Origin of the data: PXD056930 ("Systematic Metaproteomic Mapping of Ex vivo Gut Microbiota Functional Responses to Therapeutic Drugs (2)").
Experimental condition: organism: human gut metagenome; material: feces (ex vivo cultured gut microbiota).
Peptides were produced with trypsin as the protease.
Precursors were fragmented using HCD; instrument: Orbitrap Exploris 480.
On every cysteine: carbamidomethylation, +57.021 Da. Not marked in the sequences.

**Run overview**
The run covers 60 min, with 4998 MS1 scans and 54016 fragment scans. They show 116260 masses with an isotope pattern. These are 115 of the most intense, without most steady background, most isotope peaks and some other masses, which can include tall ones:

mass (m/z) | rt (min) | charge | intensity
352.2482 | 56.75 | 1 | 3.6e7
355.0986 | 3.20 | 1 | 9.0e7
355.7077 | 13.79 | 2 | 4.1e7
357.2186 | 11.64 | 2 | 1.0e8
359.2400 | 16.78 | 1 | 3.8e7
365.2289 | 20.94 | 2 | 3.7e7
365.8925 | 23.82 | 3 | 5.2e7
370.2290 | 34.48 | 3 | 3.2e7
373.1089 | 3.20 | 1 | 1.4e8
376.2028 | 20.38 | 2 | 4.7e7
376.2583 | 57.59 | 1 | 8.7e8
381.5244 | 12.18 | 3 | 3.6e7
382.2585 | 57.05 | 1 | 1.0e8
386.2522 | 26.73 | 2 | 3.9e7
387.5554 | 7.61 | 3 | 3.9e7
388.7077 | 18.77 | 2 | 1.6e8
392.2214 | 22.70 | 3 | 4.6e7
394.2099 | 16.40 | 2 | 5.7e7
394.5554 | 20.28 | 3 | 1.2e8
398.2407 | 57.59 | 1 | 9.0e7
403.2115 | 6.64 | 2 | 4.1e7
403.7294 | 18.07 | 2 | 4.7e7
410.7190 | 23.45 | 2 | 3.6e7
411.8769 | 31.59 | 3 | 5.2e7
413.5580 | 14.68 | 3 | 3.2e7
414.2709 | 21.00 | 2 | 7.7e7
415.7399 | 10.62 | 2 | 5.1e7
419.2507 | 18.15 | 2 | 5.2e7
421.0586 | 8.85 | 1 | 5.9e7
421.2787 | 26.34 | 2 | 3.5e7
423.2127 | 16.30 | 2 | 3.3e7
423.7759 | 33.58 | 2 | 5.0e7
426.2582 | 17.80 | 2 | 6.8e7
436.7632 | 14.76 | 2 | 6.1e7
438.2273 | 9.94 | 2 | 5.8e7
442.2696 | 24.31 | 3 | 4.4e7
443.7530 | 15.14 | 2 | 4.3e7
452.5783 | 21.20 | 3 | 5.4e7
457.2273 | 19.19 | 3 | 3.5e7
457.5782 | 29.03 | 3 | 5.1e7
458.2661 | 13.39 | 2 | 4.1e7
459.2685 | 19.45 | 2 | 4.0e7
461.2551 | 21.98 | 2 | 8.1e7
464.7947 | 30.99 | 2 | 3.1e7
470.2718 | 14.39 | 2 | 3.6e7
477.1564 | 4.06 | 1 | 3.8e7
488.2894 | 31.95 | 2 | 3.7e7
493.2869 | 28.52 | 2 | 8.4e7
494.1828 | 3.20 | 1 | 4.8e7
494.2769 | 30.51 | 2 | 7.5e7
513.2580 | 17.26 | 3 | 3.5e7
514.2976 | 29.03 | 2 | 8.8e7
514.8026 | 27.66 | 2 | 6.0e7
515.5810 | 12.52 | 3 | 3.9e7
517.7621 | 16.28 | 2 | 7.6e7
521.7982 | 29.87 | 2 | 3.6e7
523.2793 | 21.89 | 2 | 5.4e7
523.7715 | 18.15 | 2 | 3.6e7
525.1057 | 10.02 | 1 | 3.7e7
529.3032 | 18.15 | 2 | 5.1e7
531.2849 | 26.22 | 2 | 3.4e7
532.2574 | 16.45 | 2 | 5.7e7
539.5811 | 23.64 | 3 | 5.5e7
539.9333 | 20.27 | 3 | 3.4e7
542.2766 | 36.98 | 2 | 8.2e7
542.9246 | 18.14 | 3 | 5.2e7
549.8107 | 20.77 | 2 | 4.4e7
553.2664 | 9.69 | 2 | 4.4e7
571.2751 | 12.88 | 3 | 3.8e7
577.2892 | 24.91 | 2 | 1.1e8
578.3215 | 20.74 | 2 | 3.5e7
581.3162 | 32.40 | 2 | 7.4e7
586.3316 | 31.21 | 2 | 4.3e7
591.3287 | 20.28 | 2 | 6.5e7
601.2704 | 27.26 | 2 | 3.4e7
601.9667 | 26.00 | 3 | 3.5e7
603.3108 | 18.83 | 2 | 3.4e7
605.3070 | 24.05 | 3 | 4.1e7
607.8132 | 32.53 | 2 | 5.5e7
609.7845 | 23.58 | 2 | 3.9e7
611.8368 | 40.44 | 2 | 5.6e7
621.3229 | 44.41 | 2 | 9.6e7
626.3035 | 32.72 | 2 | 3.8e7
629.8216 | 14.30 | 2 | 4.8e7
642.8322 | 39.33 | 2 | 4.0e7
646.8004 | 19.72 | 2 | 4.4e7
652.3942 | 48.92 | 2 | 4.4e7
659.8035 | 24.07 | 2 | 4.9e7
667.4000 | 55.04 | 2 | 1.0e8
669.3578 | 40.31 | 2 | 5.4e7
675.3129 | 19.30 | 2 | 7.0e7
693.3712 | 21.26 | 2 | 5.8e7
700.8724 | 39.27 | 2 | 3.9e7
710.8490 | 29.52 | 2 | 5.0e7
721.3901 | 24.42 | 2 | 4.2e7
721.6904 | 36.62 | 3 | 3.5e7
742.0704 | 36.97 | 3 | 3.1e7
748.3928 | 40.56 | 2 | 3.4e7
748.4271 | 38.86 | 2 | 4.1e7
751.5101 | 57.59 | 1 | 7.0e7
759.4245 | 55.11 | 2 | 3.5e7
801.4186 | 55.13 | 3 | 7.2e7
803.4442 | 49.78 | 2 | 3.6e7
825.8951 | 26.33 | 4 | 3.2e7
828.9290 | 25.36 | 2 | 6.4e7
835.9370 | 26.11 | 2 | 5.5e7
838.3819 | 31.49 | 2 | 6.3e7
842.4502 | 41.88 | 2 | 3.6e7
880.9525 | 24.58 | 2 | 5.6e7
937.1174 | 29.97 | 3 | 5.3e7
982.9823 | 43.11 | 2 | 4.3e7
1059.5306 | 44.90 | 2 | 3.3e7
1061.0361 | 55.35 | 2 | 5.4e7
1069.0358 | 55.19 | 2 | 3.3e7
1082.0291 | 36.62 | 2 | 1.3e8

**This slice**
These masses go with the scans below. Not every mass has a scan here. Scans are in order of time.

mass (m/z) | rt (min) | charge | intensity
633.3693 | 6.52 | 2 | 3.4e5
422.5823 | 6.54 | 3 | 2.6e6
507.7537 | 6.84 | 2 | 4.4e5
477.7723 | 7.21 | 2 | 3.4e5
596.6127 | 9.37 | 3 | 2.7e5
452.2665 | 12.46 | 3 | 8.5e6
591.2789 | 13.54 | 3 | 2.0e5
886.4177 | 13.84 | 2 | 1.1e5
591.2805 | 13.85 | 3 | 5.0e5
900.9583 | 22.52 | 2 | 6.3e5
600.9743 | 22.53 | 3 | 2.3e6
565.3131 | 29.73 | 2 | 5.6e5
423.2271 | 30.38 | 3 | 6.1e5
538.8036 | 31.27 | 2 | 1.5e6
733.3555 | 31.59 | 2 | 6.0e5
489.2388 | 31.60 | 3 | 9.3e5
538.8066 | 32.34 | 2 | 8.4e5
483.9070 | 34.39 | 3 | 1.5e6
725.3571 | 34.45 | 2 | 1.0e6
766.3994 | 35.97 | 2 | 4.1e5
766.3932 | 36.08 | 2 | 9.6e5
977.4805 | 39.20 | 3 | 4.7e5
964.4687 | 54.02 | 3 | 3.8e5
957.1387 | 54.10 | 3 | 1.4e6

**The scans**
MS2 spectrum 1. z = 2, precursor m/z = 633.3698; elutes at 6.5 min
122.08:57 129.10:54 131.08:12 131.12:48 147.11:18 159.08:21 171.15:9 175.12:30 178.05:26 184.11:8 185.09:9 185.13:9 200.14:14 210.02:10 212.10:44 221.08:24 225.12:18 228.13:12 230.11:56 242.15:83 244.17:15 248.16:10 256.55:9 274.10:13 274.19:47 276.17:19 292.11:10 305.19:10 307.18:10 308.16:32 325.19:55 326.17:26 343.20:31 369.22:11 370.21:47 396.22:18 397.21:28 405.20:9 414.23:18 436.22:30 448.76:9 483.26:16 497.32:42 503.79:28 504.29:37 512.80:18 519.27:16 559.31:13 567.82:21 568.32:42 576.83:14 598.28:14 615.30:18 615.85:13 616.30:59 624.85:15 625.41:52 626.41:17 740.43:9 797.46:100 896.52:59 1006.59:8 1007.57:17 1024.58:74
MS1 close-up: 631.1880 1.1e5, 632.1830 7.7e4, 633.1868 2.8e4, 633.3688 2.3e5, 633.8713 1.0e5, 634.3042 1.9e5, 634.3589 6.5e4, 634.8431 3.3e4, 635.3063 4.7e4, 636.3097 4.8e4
Best hit: LQQVGDKPRPK, 99%
Explained peaks: 147.11: y1 | 244.17: y2 | 497.32: y4 | 625.41: y5 | 740.43: y6 | 797.46: y7 | 896.52: y8 | 448.76: y8^2 | 1024.58: y9 | 512.80: y9^2 | 576.83: y10^2 | 242.15: b2 | 370.21: b3 | 129.10: y1-H2O | 1006.59: y9-H2O | 1007.57: y9-NH3 | 503.79: y9-H2O^2 | 504.29: y9-NH3^2 | 567.82: y10-H2O^2 | 568.32: y10-NH3^2 | 225.12: b2-NH3 | 624.85: precursor-NH3^2 | 200.14: QV-CO internal | 228.13: QV internal

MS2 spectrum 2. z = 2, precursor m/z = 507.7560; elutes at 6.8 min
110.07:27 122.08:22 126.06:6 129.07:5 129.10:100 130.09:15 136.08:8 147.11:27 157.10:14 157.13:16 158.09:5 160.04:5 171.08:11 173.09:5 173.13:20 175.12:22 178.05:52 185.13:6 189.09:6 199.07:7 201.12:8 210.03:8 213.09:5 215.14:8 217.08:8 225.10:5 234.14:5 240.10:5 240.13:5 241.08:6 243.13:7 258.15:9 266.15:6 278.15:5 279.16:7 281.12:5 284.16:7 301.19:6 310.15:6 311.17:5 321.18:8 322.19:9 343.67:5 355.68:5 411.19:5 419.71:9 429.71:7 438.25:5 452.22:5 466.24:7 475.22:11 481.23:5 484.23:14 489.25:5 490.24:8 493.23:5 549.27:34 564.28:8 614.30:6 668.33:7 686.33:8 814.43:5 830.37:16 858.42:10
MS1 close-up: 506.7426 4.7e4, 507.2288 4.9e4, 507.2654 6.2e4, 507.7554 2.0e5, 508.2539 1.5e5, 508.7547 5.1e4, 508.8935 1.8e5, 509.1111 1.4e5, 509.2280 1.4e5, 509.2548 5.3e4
Best hit: GVTAHPMSSK, 85%; else GVTAHPM(ox)SAK, 15%
More than one sequence is compatible with the scan.
Explained peaks for the first candidate: 147.11: y1 | 234.14: y2 | 321.18: y3 | 452.22: y4 | 549.27: y5 | 686.33: y6 | 343.67: y6^2 | 858.42: y8 | 429.71: y8^2 | 157.10: b2 | 258.15: b3 | 466.24: b5 | 130.09: y1-NH3 | 668.33: y6-H2O | 240.13: b3-H2O | 311.17: b4-H2O | 129.10: a2 | 438.25: a5 | 173.09: TA internal | 173.13: VT-CO internal | 201.12: VT internal | 310.15: TAH internal | 110.07: H immonium

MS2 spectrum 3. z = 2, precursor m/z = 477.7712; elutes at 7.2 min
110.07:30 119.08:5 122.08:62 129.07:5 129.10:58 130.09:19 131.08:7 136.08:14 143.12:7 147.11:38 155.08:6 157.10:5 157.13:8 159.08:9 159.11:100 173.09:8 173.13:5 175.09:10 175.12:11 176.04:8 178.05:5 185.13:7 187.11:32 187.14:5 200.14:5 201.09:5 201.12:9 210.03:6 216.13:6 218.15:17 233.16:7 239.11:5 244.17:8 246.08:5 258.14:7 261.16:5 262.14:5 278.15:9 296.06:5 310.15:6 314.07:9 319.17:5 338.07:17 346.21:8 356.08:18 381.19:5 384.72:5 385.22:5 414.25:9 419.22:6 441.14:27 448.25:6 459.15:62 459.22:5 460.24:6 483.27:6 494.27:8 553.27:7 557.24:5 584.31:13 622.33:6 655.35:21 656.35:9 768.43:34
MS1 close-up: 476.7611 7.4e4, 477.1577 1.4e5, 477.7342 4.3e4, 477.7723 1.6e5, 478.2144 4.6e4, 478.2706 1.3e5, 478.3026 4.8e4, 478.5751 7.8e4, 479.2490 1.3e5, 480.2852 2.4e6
Best hit: SVLATHAQK, 99%
Explained peaks: 147.11: y1 | 346.21: y3 | 483.27: y4 | 584.31: y5 | 655.35: y6 | 768.43: y7 | 384.72: y7^2 | 187.11: b2 | 129.10: y1-H2O | 130.09: y1-NH3 | 258.14: y2-NH3 | 319.17: y6-H2O^2 | 159.11: a2 | 310.15: ATH internal | 381.19: ATHA internal | 110.07: H immonium

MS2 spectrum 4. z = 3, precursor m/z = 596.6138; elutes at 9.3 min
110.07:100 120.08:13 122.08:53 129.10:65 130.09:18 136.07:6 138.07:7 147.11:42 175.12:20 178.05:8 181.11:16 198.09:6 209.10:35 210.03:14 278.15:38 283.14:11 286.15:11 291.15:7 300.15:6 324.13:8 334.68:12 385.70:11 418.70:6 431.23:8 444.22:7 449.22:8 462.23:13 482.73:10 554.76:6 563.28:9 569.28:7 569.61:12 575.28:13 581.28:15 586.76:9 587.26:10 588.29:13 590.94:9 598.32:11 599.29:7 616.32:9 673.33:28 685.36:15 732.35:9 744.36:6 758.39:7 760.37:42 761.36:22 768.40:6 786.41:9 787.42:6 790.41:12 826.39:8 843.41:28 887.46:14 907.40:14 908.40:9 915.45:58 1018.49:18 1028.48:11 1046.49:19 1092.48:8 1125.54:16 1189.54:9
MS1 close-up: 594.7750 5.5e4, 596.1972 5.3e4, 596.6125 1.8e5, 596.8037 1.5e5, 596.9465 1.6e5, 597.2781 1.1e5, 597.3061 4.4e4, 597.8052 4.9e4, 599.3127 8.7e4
Best hit: HADKFPGQM(ox)SGGQQQR, 99%
Explained peaks: 175.12: y1 | 431.23: y3 | 616.32: y5 | 673.33: y6 | 760.37: y7 | 907.40: y8 | 1092.48: y10 | 1189.54: y11 | 209.10: b2 | 324.13: b3 | 599.29: b5 | 300.15: b5^2 | 1028.48: b9 | 586.76: b11^2 | 286.15: y2-NH3 | 1125.54: y11-CH4SO | 581.28: b5-H2O | 291.15: b5-H2O^2 | 181.11: a2 | 575.28: precursor-CH4SO^3 | 590.94: precursor-NH3^3 | 283.14: PGQ internal | 462.23: ADKF internal | 110.07: H immonium | 120.08: F immonium | 587.26: b11^2 iso1

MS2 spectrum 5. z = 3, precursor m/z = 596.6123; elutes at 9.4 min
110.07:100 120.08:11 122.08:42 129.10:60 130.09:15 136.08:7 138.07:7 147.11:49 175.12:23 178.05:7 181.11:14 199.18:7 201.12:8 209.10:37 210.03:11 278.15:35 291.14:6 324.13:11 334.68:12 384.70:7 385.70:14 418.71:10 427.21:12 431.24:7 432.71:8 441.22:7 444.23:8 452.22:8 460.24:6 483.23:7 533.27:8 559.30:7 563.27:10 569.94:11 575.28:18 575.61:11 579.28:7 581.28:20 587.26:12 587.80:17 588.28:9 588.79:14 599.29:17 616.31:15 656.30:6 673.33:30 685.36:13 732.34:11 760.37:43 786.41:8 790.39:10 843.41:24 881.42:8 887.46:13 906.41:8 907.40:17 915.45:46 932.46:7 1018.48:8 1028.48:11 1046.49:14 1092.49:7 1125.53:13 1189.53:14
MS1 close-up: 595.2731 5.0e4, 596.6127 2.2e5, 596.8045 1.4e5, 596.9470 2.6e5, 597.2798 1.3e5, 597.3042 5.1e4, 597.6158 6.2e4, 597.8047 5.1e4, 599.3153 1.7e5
The same precursor as scan 4 and at about the same time. Recurring here: that scan's y1, y3, y5, y6, y7, y8, y10 and y11.
Best hit: HADKFPGQM(ox)SGGQQQR, 99%
Explained peaks: 175.12: y1 | 431.24: y3 | 559.30: y4 | 616.31: y5 | 673.33: y6 | 760.37: y7 | 907.40: y8 | 1092.49: y10 | 1189.53: y11 | 209.10: b2 | 324.13: b3 | 452.22: b4 | 599.29: b5 | 881.42: b8 | 441.22: b8^2 | 843.41: y8-CH4SO | 1028.48: y10-CH4SO | 581.28: b5-H2O | 291.14: b5-H2O^2 | 432.71: b8-NH3^2 | 181.11: a2 | 575.28: precursor-CH4SO^3 | 110.07: H immonium | 120.08: F immonium

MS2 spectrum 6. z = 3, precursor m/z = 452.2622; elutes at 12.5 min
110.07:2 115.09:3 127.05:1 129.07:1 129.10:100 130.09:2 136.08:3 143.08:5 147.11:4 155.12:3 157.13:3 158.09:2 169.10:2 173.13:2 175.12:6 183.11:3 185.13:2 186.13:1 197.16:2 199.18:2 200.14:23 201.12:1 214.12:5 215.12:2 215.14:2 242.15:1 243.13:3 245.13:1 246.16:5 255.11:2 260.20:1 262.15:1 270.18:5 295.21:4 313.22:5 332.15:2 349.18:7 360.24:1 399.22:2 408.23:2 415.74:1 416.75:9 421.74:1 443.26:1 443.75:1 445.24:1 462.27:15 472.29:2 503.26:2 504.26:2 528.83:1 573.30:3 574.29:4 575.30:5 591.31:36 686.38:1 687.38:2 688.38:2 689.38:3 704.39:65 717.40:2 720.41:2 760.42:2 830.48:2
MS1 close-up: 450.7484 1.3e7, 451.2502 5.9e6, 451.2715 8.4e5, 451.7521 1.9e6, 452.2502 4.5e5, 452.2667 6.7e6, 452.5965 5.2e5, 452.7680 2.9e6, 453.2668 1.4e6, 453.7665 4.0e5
Best hit: SPNILLIPGTSSR, 80%; else something else, 20%
Explained peaks: 175.12: y1 | 262.15: y2 | 349.18: y3 | 717.40: y7 | 830.48: y8 | 415.74: y8^2 | 472.29: y9^2 | 528.83: y10^2 | 158.09: y1-NH3 | 245.13: y2-NH3 | 332.15: y3-NH3

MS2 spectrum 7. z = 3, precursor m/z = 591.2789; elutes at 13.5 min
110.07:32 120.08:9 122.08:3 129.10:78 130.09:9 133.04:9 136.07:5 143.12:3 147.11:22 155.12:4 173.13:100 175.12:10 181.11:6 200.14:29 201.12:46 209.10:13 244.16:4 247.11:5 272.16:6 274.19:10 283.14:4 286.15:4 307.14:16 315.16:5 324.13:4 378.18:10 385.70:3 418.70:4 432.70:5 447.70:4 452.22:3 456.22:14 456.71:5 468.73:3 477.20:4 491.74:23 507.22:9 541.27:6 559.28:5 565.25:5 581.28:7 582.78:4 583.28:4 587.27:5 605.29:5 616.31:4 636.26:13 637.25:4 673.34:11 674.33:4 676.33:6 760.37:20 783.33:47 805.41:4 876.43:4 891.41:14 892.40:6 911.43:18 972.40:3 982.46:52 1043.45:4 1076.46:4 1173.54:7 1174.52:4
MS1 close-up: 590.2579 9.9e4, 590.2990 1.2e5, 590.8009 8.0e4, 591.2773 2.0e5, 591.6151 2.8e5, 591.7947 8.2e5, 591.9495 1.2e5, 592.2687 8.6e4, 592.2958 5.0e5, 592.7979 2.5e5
Against scan 5, the neutral mass is about 16.00 Da lighter. The peaks in common include that scan's b2, b3, b4, y1, y5, y6 and y7. Shifted by that mass: that scan's y8 to 891.41, y11 to 1173.54.
Best hit: HADKFPGQMSGGQQQR, 99%
Explained peaks: 175.12: y1 | 616.31: y5 | 673.34: y6 | 760.37: y7 | 891.41: y8 | 1173.54: y11 | 587.27: y11^2 | 209.10: b2 | 324.13: b3 | 452.22: b4 | 286.15: y2-NH3 | 581.28: b5-H2O | 432.70: b8-NH3^2 | 181.11: a2 | 110.07: H immonium | 120.08: F immonium
Probable co-eluting peptide: TVAKFEEACK [z=2] - 147.11: y1 | 201.12: b2 | 272.16: b3 | 307.14: y2 | 378.18: y3 | 507.22: y4 | 636.26: y5 | 783.33: y6 | 805.41: b7 | 911.43: y7 | 982.46: y8

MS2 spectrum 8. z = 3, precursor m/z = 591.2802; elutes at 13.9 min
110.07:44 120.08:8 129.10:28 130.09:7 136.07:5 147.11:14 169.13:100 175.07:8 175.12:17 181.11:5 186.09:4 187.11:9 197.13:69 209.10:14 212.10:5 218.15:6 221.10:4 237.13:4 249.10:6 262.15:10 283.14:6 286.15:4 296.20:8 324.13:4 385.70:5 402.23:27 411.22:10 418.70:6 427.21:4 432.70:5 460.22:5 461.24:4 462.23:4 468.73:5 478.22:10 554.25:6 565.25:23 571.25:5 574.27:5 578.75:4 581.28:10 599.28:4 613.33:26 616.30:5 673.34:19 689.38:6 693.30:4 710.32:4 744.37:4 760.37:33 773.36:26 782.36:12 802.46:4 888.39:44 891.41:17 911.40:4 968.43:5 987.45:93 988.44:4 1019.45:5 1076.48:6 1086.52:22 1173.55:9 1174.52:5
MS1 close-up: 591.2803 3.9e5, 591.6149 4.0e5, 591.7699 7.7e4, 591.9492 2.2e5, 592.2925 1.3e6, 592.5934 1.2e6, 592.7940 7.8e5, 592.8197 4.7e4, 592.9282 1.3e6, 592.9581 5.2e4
The same precursor as scan 7 and at about the same time. Recurring here: that scan's b2, b3, y1, y6, y7, y8 and y11.
Best hit: HADKFPGQMSGGQQQR, 99%
Explained peaks: 175.12: y1 | 673.34: y6 | 760.37: y7 | 891.41: y8 | 1019.45: y9 | 1076.48: y10 | 1173.55: y11 | 782.36: y14^2 | 209.10: b2 | 324.13: b3 | 578.75: b11^2 | 286.15: y2-NH3 | 599.28: y5-NH3 | 773.36: y14-H2O^2 | 581.28: b5-H2O | 432.70: b8-NH3^2 | 181.11: a2 | 283.14: PGQ internal | 462.23: ADKF internal | 110.07: H immonium | 120.08: F immonium

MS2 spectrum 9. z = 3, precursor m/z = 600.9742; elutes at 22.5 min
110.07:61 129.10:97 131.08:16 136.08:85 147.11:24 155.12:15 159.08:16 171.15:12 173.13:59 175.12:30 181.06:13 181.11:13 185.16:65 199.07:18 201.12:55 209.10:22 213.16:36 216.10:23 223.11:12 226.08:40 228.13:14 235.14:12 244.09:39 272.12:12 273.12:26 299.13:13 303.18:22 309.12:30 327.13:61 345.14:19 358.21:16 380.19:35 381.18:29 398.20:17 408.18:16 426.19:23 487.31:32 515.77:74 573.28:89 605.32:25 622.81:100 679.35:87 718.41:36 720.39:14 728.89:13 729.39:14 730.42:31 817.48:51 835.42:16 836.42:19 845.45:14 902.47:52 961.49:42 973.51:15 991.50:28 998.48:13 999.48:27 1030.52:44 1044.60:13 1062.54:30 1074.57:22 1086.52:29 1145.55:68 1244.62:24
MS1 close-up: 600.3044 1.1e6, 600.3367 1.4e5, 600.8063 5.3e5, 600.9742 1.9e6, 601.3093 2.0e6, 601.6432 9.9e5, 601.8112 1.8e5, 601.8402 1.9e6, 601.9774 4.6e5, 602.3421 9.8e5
Best hit: ENTVIVDGAGDKDAIAGR, 99%
Explained peaks: 175.12: y1 | 303.18: y3 | 730.42: y7 | 845.45: y8 | 902.47: y9 | 973.51: y10 | 1030.52: y11 | 515.77: y11^2 | 1145.55: y12 | 573.28: y12^2 | 1244.62: y13 | 622.81: y13^2 | 679.35: y14^2 | 728.89: y15^2 | 244.09: b2 | 345.14: b3 | 226.08: b2-H2O | 327.13: b3-H2O | 426.19: b4-H2O | 216.10: a2 | 173.13: TV-CO internal | 185.16: VI-CO internal | 201.12: TV internal | 213.16: VI internal | 272.12: VDG internal | 729.39: y15^2 iso1
Probable co-eluting peptide: SAGGIVLTGSAAAK [z=2] - 147.11: y1 | 159.08: b2 | 273.12: b4 | 605.32: y7 | 718.41: y8 | 817.48: y9 | 1044.60: y12

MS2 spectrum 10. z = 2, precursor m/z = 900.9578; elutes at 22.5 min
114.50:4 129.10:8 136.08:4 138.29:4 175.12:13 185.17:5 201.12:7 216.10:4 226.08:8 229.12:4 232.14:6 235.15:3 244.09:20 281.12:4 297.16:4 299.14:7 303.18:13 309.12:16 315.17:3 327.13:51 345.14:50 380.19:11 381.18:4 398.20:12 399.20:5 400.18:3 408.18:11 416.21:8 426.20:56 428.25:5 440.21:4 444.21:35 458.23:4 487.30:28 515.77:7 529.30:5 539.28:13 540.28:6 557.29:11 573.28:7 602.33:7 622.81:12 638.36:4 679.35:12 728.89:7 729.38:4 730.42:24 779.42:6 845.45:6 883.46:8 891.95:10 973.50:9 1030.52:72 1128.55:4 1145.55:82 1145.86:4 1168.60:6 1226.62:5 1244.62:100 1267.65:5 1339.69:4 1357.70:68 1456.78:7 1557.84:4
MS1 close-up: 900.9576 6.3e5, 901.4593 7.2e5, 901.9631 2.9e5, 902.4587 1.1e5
The same neutral mass as scan 9, at another charge and at about the same time. Shared peaks include scan 9's y11, y11^2, y12, y12^2, y13, y13^2, y14^2 and y15^2.
Best hit: ENTVIVDGAGDKDAIAGR, 99%
Explained peaks: 175.12: y1 | 232.14: y2 | 303.18: y3 | 487.30: y5 | 602.33: y6 | 730.42: y7 | 845.45: y8 | 973.50: y10 | 1030.52: y11 | 515.77: y11^2 | 1145.55: y12 | 573.28: y12^2 | 1244.62: y13 | 622.81: y13^2 | 1357.70: y14 | 679.35: y14^2 | 1456.78: y15 | 728.89: y15^2 | 1557.84: y16 | 779.42: y16^2 | 244.09: b2 | 345.14: b3 | 444.21: b4 | 557.29: b5 | 1226.62: y13-H2O | 1339.69: y14-H2O | 226.08: b2-H2O | 327.13: b3-H2O | 426.20: b4-H2O | 539.28: b5-H2O | 216.10: a2 | 416.21: a4 | 891.95: precursor-H2O^2 | 201.12: TV internal | 297.16: NTV-H2O internal | 315.17: NTV internal | 428.25: NTVI internal

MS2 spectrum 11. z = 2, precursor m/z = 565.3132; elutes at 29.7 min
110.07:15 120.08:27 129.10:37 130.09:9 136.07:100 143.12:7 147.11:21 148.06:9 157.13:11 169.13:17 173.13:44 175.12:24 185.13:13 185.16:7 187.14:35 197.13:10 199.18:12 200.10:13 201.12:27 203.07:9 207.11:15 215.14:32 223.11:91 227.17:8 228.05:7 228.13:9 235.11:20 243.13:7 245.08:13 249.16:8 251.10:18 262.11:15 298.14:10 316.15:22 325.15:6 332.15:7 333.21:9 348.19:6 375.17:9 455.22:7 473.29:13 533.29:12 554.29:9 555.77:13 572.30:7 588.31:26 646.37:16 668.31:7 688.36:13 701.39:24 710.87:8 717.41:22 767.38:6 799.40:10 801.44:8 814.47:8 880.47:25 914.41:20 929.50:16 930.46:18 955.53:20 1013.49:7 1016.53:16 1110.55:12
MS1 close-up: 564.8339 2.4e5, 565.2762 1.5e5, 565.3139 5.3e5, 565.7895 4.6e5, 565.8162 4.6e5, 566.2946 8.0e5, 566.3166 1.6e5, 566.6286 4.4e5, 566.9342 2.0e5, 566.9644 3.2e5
Best hit: none found

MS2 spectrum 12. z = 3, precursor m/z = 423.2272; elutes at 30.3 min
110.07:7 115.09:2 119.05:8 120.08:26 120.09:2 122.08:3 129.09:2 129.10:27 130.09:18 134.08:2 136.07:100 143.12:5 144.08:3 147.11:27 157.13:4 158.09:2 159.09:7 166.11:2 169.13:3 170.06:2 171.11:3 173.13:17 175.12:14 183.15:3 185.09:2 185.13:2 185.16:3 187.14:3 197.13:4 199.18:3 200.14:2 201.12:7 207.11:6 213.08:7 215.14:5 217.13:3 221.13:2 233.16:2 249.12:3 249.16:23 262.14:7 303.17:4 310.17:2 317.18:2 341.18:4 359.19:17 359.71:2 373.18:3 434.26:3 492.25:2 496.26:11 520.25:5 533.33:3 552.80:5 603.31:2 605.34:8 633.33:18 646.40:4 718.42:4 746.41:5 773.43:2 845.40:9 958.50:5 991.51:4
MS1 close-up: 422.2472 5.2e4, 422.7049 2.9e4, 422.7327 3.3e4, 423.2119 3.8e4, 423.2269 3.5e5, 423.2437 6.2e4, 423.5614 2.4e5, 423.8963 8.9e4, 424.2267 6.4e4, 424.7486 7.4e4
Best hit: YITDRFLPDK, 99%
Explained peaks: 147.11: y1 | 262.14: y2 | 359.19: y3 | 310.17: y5^2 | 991.51: y8 | 496.26: y8^2 | 552.80: y9^2 | 129.10: y1-H2O | 130.09: y1-NH3 | 341.18: y3-H2O | 249.16: a2 | 185.09: PD-CO internal | 187.14: IT-CO internal | 197.13: IT-H2O internal | 213.08: PD internal | 215.14: IT internal | 373.18: TDR internal | 520.25: TDRF internal | 120.08: F immonium | 136.07: Y immonium

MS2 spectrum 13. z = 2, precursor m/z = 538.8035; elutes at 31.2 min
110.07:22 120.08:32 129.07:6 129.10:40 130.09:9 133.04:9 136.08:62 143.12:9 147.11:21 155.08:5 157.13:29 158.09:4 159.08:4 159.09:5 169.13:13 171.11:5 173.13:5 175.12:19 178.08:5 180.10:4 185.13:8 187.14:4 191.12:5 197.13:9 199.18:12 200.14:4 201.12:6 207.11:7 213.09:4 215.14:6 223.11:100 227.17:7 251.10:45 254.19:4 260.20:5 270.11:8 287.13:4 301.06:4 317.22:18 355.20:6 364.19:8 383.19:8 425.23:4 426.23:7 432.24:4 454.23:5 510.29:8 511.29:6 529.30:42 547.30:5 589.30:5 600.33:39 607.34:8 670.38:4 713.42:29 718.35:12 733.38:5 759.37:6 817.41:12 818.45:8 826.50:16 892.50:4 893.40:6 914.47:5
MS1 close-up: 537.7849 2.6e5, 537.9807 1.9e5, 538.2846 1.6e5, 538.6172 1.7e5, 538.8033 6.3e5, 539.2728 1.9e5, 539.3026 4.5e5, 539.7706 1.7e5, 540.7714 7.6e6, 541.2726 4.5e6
Best hit: SYIIAPDGLK, 99%
Explained peaks: 147.11: y1 | 260.20: y2 | 317.22: y3 | 432.24: y4 | 529.30: y5 | 600.33: y6 | 713.42: y7 | 826.50: y8 | 251.10: b2 | 364.19: b3 | 129.10: y1-H2O | 130.09: y1-NH3 | 511.29: y5-H2O | 223.11: a2 | 143.12: GL-CO internal | 157.13: IA-CO internal | 171.11: GL internal | 185.13: IA internal | 199.18: II-CO internal | 213.09: PD internal | 227.17: II internal | 270.11: PDG internal | 383.19: PDGL internal | 136.08: Y immonium

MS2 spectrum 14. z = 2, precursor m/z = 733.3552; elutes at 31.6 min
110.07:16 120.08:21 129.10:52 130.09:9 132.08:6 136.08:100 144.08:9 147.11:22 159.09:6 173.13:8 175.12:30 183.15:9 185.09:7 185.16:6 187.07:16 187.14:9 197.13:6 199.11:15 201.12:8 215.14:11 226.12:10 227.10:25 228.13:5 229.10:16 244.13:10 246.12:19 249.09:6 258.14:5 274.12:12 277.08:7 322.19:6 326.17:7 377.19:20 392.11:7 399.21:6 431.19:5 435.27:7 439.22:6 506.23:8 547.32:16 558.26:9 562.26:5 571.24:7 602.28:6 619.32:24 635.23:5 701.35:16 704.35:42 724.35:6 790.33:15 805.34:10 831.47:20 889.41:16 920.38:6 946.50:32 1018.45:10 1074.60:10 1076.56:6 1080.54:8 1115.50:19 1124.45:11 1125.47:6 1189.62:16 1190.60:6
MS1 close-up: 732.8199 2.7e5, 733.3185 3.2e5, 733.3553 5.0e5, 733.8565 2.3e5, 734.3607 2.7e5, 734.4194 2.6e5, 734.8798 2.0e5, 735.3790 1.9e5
Best hit: M(ox)EDKDVILEAMR, 99%
Explained peaks: 175.12: y1 | 377.19: y3 | 506.23: y4 | 619.32: y5 | 831.47: y7 | 946.50: y8 | 1074.60: y9 | 1189.62: y10 | 277.08: b2 | 392.11: b3 | 635.23: b5 | 571.24: b5-CH4SO | 249.09: a2 | 701.35: precursor-CH4SO^2 | 724.35: precursor-H2O^2

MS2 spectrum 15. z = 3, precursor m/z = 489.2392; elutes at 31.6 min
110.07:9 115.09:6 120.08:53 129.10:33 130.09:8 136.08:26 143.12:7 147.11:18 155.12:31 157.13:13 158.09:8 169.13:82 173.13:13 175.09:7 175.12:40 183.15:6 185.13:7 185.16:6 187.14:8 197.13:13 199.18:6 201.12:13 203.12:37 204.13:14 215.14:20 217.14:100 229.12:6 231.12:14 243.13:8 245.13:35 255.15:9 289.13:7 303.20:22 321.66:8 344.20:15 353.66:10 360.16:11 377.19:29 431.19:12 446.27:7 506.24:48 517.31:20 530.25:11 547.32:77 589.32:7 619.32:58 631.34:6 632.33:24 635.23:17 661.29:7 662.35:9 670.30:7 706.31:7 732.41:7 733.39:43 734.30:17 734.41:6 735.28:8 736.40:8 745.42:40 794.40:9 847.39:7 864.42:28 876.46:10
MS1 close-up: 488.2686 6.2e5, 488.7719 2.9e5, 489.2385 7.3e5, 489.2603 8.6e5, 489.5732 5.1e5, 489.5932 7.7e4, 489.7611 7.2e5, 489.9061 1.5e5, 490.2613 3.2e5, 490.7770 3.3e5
Same neutral mass as scan 14, in a different charge state and at about the same time. Recurring here: that scan's b5, y1, y3, y4 and y5.
Best hit: M(ox)EDKDVILEAMR, 99%
Explained peaks: 175.12: y1 | 377.19: y3 | 506.24: y4 | 619.32: y5 | 732.41: y6 | 635.23: b5 | 734.30: b6 | 847.39: b7 | 158.09: y1-NH3 | 289.13: y2-NH3 | 670.30: b6-CH4SO | 706.31: a6

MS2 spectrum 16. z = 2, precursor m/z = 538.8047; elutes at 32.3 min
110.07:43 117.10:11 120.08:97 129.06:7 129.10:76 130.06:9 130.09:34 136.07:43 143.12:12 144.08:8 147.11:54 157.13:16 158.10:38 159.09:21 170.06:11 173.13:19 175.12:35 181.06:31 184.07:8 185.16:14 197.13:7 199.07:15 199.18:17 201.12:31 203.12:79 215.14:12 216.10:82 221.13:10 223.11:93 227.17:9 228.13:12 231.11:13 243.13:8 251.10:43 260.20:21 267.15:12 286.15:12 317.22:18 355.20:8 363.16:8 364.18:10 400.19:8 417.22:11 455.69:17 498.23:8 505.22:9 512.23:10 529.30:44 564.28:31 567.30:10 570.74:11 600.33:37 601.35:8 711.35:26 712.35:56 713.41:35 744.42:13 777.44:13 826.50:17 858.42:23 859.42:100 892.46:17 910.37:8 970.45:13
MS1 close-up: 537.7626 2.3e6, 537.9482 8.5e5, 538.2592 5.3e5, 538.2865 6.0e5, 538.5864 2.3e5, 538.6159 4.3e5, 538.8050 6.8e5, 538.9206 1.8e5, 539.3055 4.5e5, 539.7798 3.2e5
The same precursor as scan 13. Recurring here: scan 13's b3, y1, y2, y3, y5, y6, y7 and y8.
Best hit: SYIIAPDGLK, 99%
Explained peaks: 147.11: y1 | 260.20: y2 | 317.22: y3 | 529.30: y5 | 600.33: y6 | 713.41: y7 | 826.50: y8 | 251.10: b2 | 364.18: b3 | 129.10: y1-H2O | 130.09: y1-NH3 | 223.11: a2 | 136.07: Y immonium

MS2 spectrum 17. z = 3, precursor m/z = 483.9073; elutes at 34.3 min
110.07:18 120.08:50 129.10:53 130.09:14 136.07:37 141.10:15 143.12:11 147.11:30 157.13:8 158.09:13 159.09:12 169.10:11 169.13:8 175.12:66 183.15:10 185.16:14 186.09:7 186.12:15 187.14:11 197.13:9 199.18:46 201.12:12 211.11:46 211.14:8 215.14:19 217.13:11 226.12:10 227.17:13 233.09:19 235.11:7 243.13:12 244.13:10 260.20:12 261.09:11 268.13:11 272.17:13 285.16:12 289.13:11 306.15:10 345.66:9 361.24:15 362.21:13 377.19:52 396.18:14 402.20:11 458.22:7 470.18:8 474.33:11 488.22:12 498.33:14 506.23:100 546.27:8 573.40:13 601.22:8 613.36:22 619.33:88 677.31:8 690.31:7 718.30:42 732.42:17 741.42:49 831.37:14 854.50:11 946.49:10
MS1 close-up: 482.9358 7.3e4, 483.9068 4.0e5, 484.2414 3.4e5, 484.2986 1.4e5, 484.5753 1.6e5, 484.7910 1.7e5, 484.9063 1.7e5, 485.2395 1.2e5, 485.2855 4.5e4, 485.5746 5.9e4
Compared with scan 15, the neutral mass is about 16.00 Da lighter. The peaks in common include scan 15's y1, y3 and y4. Shifted by that mass: that scan's b6 to 718.30.
Best hit: MEDKDVILEAMR, 99%
Explained peaks: 175.12: y1 | 306.15: y2 | 377.19: y3 | 506.23: y4 | 946.49: y8 | 261.09: b2 | 718.30: b6 | 158.09: y1-NH3 | 289.13: y2-NH3 | 488.22: y4-H2O | 601.22: b5-H2O | 233.09: a2 | 690.31: a6 | 458.22: DKDV internal

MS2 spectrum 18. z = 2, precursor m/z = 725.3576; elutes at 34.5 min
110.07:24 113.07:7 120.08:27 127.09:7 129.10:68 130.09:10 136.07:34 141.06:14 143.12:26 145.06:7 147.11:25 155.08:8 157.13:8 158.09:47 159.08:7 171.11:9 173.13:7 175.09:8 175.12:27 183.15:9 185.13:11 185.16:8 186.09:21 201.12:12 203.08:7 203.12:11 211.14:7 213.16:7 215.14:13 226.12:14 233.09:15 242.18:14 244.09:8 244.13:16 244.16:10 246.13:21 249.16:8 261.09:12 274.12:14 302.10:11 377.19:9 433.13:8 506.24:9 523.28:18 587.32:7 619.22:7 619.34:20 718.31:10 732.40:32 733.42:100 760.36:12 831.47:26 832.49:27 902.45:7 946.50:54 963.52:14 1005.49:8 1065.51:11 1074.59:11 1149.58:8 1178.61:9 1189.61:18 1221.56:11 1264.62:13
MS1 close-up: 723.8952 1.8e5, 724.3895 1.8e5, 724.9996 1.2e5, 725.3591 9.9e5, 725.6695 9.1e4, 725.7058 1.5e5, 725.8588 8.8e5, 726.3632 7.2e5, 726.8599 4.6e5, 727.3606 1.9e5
Same neutral mass as scan 17, in a different charge state and at about the same time. The peaks in common include that scan's b2, y1, y3, y4 and y8.
Best hit: MEDKDVILEAMR, 99%
Explained peaks: 175.12: y1 | 377.19: y3 | 506.24: y4 | 732.40: y6 | 831.47: y7 | 946.50: y8 | 1074.59: y9 | 1189.61: y10 | 261.09: b2 | 158.09: y1-NH3 | 233.09: a2

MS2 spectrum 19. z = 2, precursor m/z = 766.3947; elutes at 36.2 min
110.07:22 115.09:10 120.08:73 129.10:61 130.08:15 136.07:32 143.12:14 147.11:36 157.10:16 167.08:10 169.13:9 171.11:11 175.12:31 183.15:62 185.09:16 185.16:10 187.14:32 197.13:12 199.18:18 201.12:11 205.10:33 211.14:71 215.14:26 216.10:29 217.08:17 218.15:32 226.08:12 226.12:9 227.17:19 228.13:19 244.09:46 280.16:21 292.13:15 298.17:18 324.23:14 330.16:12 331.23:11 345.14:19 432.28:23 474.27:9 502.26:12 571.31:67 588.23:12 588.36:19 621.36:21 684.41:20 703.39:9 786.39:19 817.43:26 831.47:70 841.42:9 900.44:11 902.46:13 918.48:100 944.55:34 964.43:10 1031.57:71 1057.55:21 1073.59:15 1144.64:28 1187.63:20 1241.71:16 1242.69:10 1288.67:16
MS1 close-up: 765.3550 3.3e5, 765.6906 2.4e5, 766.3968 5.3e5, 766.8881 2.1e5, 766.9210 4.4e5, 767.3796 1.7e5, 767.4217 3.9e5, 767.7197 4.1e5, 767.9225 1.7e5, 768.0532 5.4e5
Best hit: NETNEIFIPVAER, 99%
Explained peaks: 175.12: y1 | 474.27: y4 | 571.31: y5 | 684.41: y6 | 831.47: y7 | 944.55: y8 | 1073.59: y9 | 1187.63: y10 | 1288.67: y11 | 244.09: b2 | 345.14: b3 | 588.23: b5 | 226.08: b2-H2O | 216.10: a2 | 120.08: F immonium

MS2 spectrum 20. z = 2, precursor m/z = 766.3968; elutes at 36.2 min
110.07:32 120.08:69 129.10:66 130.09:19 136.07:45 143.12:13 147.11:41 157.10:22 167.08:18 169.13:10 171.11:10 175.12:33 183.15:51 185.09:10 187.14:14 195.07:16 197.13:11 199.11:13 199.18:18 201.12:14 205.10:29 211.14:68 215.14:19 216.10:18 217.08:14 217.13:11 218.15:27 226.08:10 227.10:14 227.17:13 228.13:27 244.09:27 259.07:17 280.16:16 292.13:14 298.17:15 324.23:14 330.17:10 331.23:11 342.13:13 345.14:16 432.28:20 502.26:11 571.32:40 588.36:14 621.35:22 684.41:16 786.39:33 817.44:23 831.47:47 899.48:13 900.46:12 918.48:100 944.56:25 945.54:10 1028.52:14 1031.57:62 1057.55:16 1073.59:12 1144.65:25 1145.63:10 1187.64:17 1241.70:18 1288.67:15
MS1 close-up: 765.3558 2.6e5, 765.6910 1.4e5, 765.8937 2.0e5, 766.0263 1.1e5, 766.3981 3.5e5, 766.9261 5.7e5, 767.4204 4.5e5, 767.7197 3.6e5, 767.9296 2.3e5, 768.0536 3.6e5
The same precursor as scan 19 and at about the same time. Shared peaks include that scan's y1, y5, y6, y7, y8, y9, y10 and y11.
Best hit: NETNEIFIPVAER, 90%
Explained peaks: 175.12: y1 | 571.32: y5 | 684.41: y6 | 831.47: y7 | 944.56: y8 | 1073.59: y9 | 1187.64: y10 | 1288.67: y11 | 244.09: b2 | 345.14: b3 | 226.08: b2-H2O | 216.10: a2 | 120.08: F immonium

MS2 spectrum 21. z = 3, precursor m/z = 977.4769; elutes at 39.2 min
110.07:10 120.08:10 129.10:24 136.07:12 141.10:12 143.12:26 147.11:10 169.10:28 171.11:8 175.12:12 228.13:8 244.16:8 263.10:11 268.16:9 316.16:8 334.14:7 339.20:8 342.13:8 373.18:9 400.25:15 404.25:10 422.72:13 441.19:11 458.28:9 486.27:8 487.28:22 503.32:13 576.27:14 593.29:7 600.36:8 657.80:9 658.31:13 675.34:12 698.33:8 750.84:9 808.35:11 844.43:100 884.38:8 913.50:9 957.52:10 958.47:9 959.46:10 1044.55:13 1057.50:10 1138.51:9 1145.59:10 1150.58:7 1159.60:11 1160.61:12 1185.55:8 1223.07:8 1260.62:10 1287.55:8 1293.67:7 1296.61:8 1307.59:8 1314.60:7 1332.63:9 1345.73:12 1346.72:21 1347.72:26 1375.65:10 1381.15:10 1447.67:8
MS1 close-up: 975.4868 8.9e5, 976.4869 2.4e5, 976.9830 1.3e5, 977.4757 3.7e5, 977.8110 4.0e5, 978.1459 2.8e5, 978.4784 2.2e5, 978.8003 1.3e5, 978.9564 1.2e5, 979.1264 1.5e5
Best hit: GLPAFGIYGHDVQEADDTSIPEDVKEK, 99%
Explained peaks: 147.11: y1 | 404.25: y3 | 503.32: y4 | 844.43: y7 | 422.72: y7^2 | 957.52: y8 | 1044.55: y9 | 1145.59: y10 | 1260.62: y11 | 1375.65: y12 | 1223.07: y22^2 | 1296.61: y23^2 | 958.47: y26^3 | 171.11: b2 | 268.16: b3 | 339.20: b4 | 486.27: b5 | 129.10: y1-H2O | 1185.55: y21-H2O^2 | 143.12: a2 | 458.28: a5 | 141.10: PA-CO internal | 169.10: PA internal | 228.13: VQ internal | 316.16: PAF internal | 342.13: PED internal | 373.18: PAFG internal | 441.19: PEDV internal | 698.33: PEDVKE internal | 110.07: H immonium | 120.08: F immonium | 136.07: Y immonium

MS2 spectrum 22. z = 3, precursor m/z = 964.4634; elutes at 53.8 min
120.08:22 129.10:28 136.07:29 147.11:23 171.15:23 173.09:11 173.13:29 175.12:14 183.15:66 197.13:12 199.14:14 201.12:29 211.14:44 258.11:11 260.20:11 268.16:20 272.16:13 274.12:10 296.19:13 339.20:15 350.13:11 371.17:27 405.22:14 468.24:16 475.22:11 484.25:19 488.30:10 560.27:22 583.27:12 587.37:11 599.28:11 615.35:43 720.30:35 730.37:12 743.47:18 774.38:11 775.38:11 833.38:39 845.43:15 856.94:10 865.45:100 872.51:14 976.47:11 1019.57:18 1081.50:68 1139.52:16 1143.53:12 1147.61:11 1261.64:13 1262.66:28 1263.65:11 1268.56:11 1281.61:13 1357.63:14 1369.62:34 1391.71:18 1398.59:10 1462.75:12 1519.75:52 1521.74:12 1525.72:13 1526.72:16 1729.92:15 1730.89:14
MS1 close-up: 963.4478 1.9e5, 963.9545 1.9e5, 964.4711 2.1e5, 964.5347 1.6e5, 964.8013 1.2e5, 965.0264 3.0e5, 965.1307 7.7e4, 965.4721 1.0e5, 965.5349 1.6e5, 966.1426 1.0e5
Best hit: TAEDYLGEPVTEAVITVPAYFNDAQR + a sodium ion in place of a proton (+21.982 Da) (site open), 35%; else something else, 65%
Explained peaks: 175.12: y1 | 1081.50: y9 | 1281.61: y11 | 173.09: b2 | 1398.59: b13 | 120.08: F immonium | 136.07: Y immonium

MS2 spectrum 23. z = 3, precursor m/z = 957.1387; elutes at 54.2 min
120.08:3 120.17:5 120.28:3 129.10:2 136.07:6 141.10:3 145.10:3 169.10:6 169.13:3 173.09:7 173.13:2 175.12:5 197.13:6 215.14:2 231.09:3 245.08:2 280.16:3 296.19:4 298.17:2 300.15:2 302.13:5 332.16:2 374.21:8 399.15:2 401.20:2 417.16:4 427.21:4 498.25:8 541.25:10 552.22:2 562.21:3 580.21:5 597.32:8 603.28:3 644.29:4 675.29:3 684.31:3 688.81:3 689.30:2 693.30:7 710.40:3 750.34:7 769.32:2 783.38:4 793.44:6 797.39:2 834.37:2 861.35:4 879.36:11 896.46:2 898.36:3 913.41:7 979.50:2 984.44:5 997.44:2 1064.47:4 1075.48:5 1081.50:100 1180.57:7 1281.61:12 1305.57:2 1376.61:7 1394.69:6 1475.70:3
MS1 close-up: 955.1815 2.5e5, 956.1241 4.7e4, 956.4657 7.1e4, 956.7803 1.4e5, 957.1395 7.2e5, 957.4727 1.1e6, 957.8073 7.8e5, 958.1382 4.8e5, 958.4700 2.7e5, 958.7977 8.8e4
Best hit: TAEDYLGEPVTEAVITVPAYFNDAQR, 99%
Explained peaks: 175.12: y1 | 374.21: y3 | 603.28: y5 | 913.41: y7 | 984.44: y8 | 1081.50: y9 | 541.25: y9^2 | 1180.57: y10 | 1281.61: y11 | 1394.69: y12 | 173.09: b2 | 302.13: b3 | 417.16: b4 | 580.21: b5 | 693.30: b6 | 879.36: b8 | 1075.48: b10 | 1305.57: b12 | 1376.61: b13 | 1064.47: y9-NH3 | 399.15: b4-H2O | 562.21: b5-H2O | 675.29: b6-H2O | 861.35: b8-H2O | 145.10: a2 | 552.22: a5 | 141.10: PA-CO internal | 169.10: PA internal | 169.13: PV-CO internal | 197.13: PV internal | 215.14: IT internal | 231.09: TE internal | 245.08: ED internal | 280.16: PVT-H2O internal | 298.17: PVT internal | 300.15: LGE internal | 332.16: PAY internal | 401.20: VTEA internal | 427.21: EPVT internal | 498.25: PVTEA internal | 597.32: PVTEAV internal | 120.08: F immonium | 136.07: Y immonium

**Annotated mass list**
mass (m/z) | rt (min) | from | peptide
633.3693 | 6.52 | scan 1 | LQQVGDKPRPK
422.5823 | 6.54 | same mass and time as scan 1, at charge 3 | LQQVGDKPRPK
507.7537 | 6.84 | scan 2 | GVTAHPMSSK
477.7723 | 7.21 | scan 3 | SVLATHAQK
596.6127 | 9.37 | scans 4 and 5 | HADKFPGQM(ox)SGGQQQR
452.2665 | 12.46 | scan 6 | SPNILLIPGTSSR (uncertain)
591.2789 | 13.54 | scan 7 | HADKFPGQMSGGQQQR
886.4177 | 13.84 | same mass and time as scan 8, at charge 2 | HADKFPGQMSGGQQQR
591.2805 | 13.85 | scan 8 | HADKFPGQMSGGQQQR
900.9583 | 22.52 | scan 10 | ENTVIVDGAGDKDAIAGR
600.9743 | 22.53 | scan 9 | ENTVIVDGAGDKDAIAGR
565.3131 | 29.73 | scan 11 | unknown
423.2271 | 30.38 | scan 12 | YITDRFLPDK
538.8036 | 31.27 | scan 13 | SYIIAPDGLK
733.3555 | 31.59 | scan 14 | M(ox)EDKDVILEAMR
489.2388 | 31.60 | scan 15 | M(ox)EDKDVILEAMR
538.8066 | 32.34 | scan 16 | SYIIAPDGLK
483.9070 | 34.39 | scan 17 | MEDKDVILEAMR
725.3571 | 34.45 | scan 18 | MEDKDVILEAMR
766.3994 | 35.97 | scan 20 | NETNEIFIPVAER
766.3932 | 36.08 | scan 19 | NETNEIFIPVAER
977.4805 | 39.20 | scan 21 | GLPAFGIYGHDVQEADDTSIPEDVKEK
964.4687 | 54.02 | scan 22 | TAEDYLGEPVTEAVITVPAYFNDAQR, carrying a sodium ion in place of a proton (+21.982 Da) at an undetermined site (only a guess)
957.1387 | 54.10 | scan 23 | TAEDYLGEPVTEAVITVPAYFNDAQR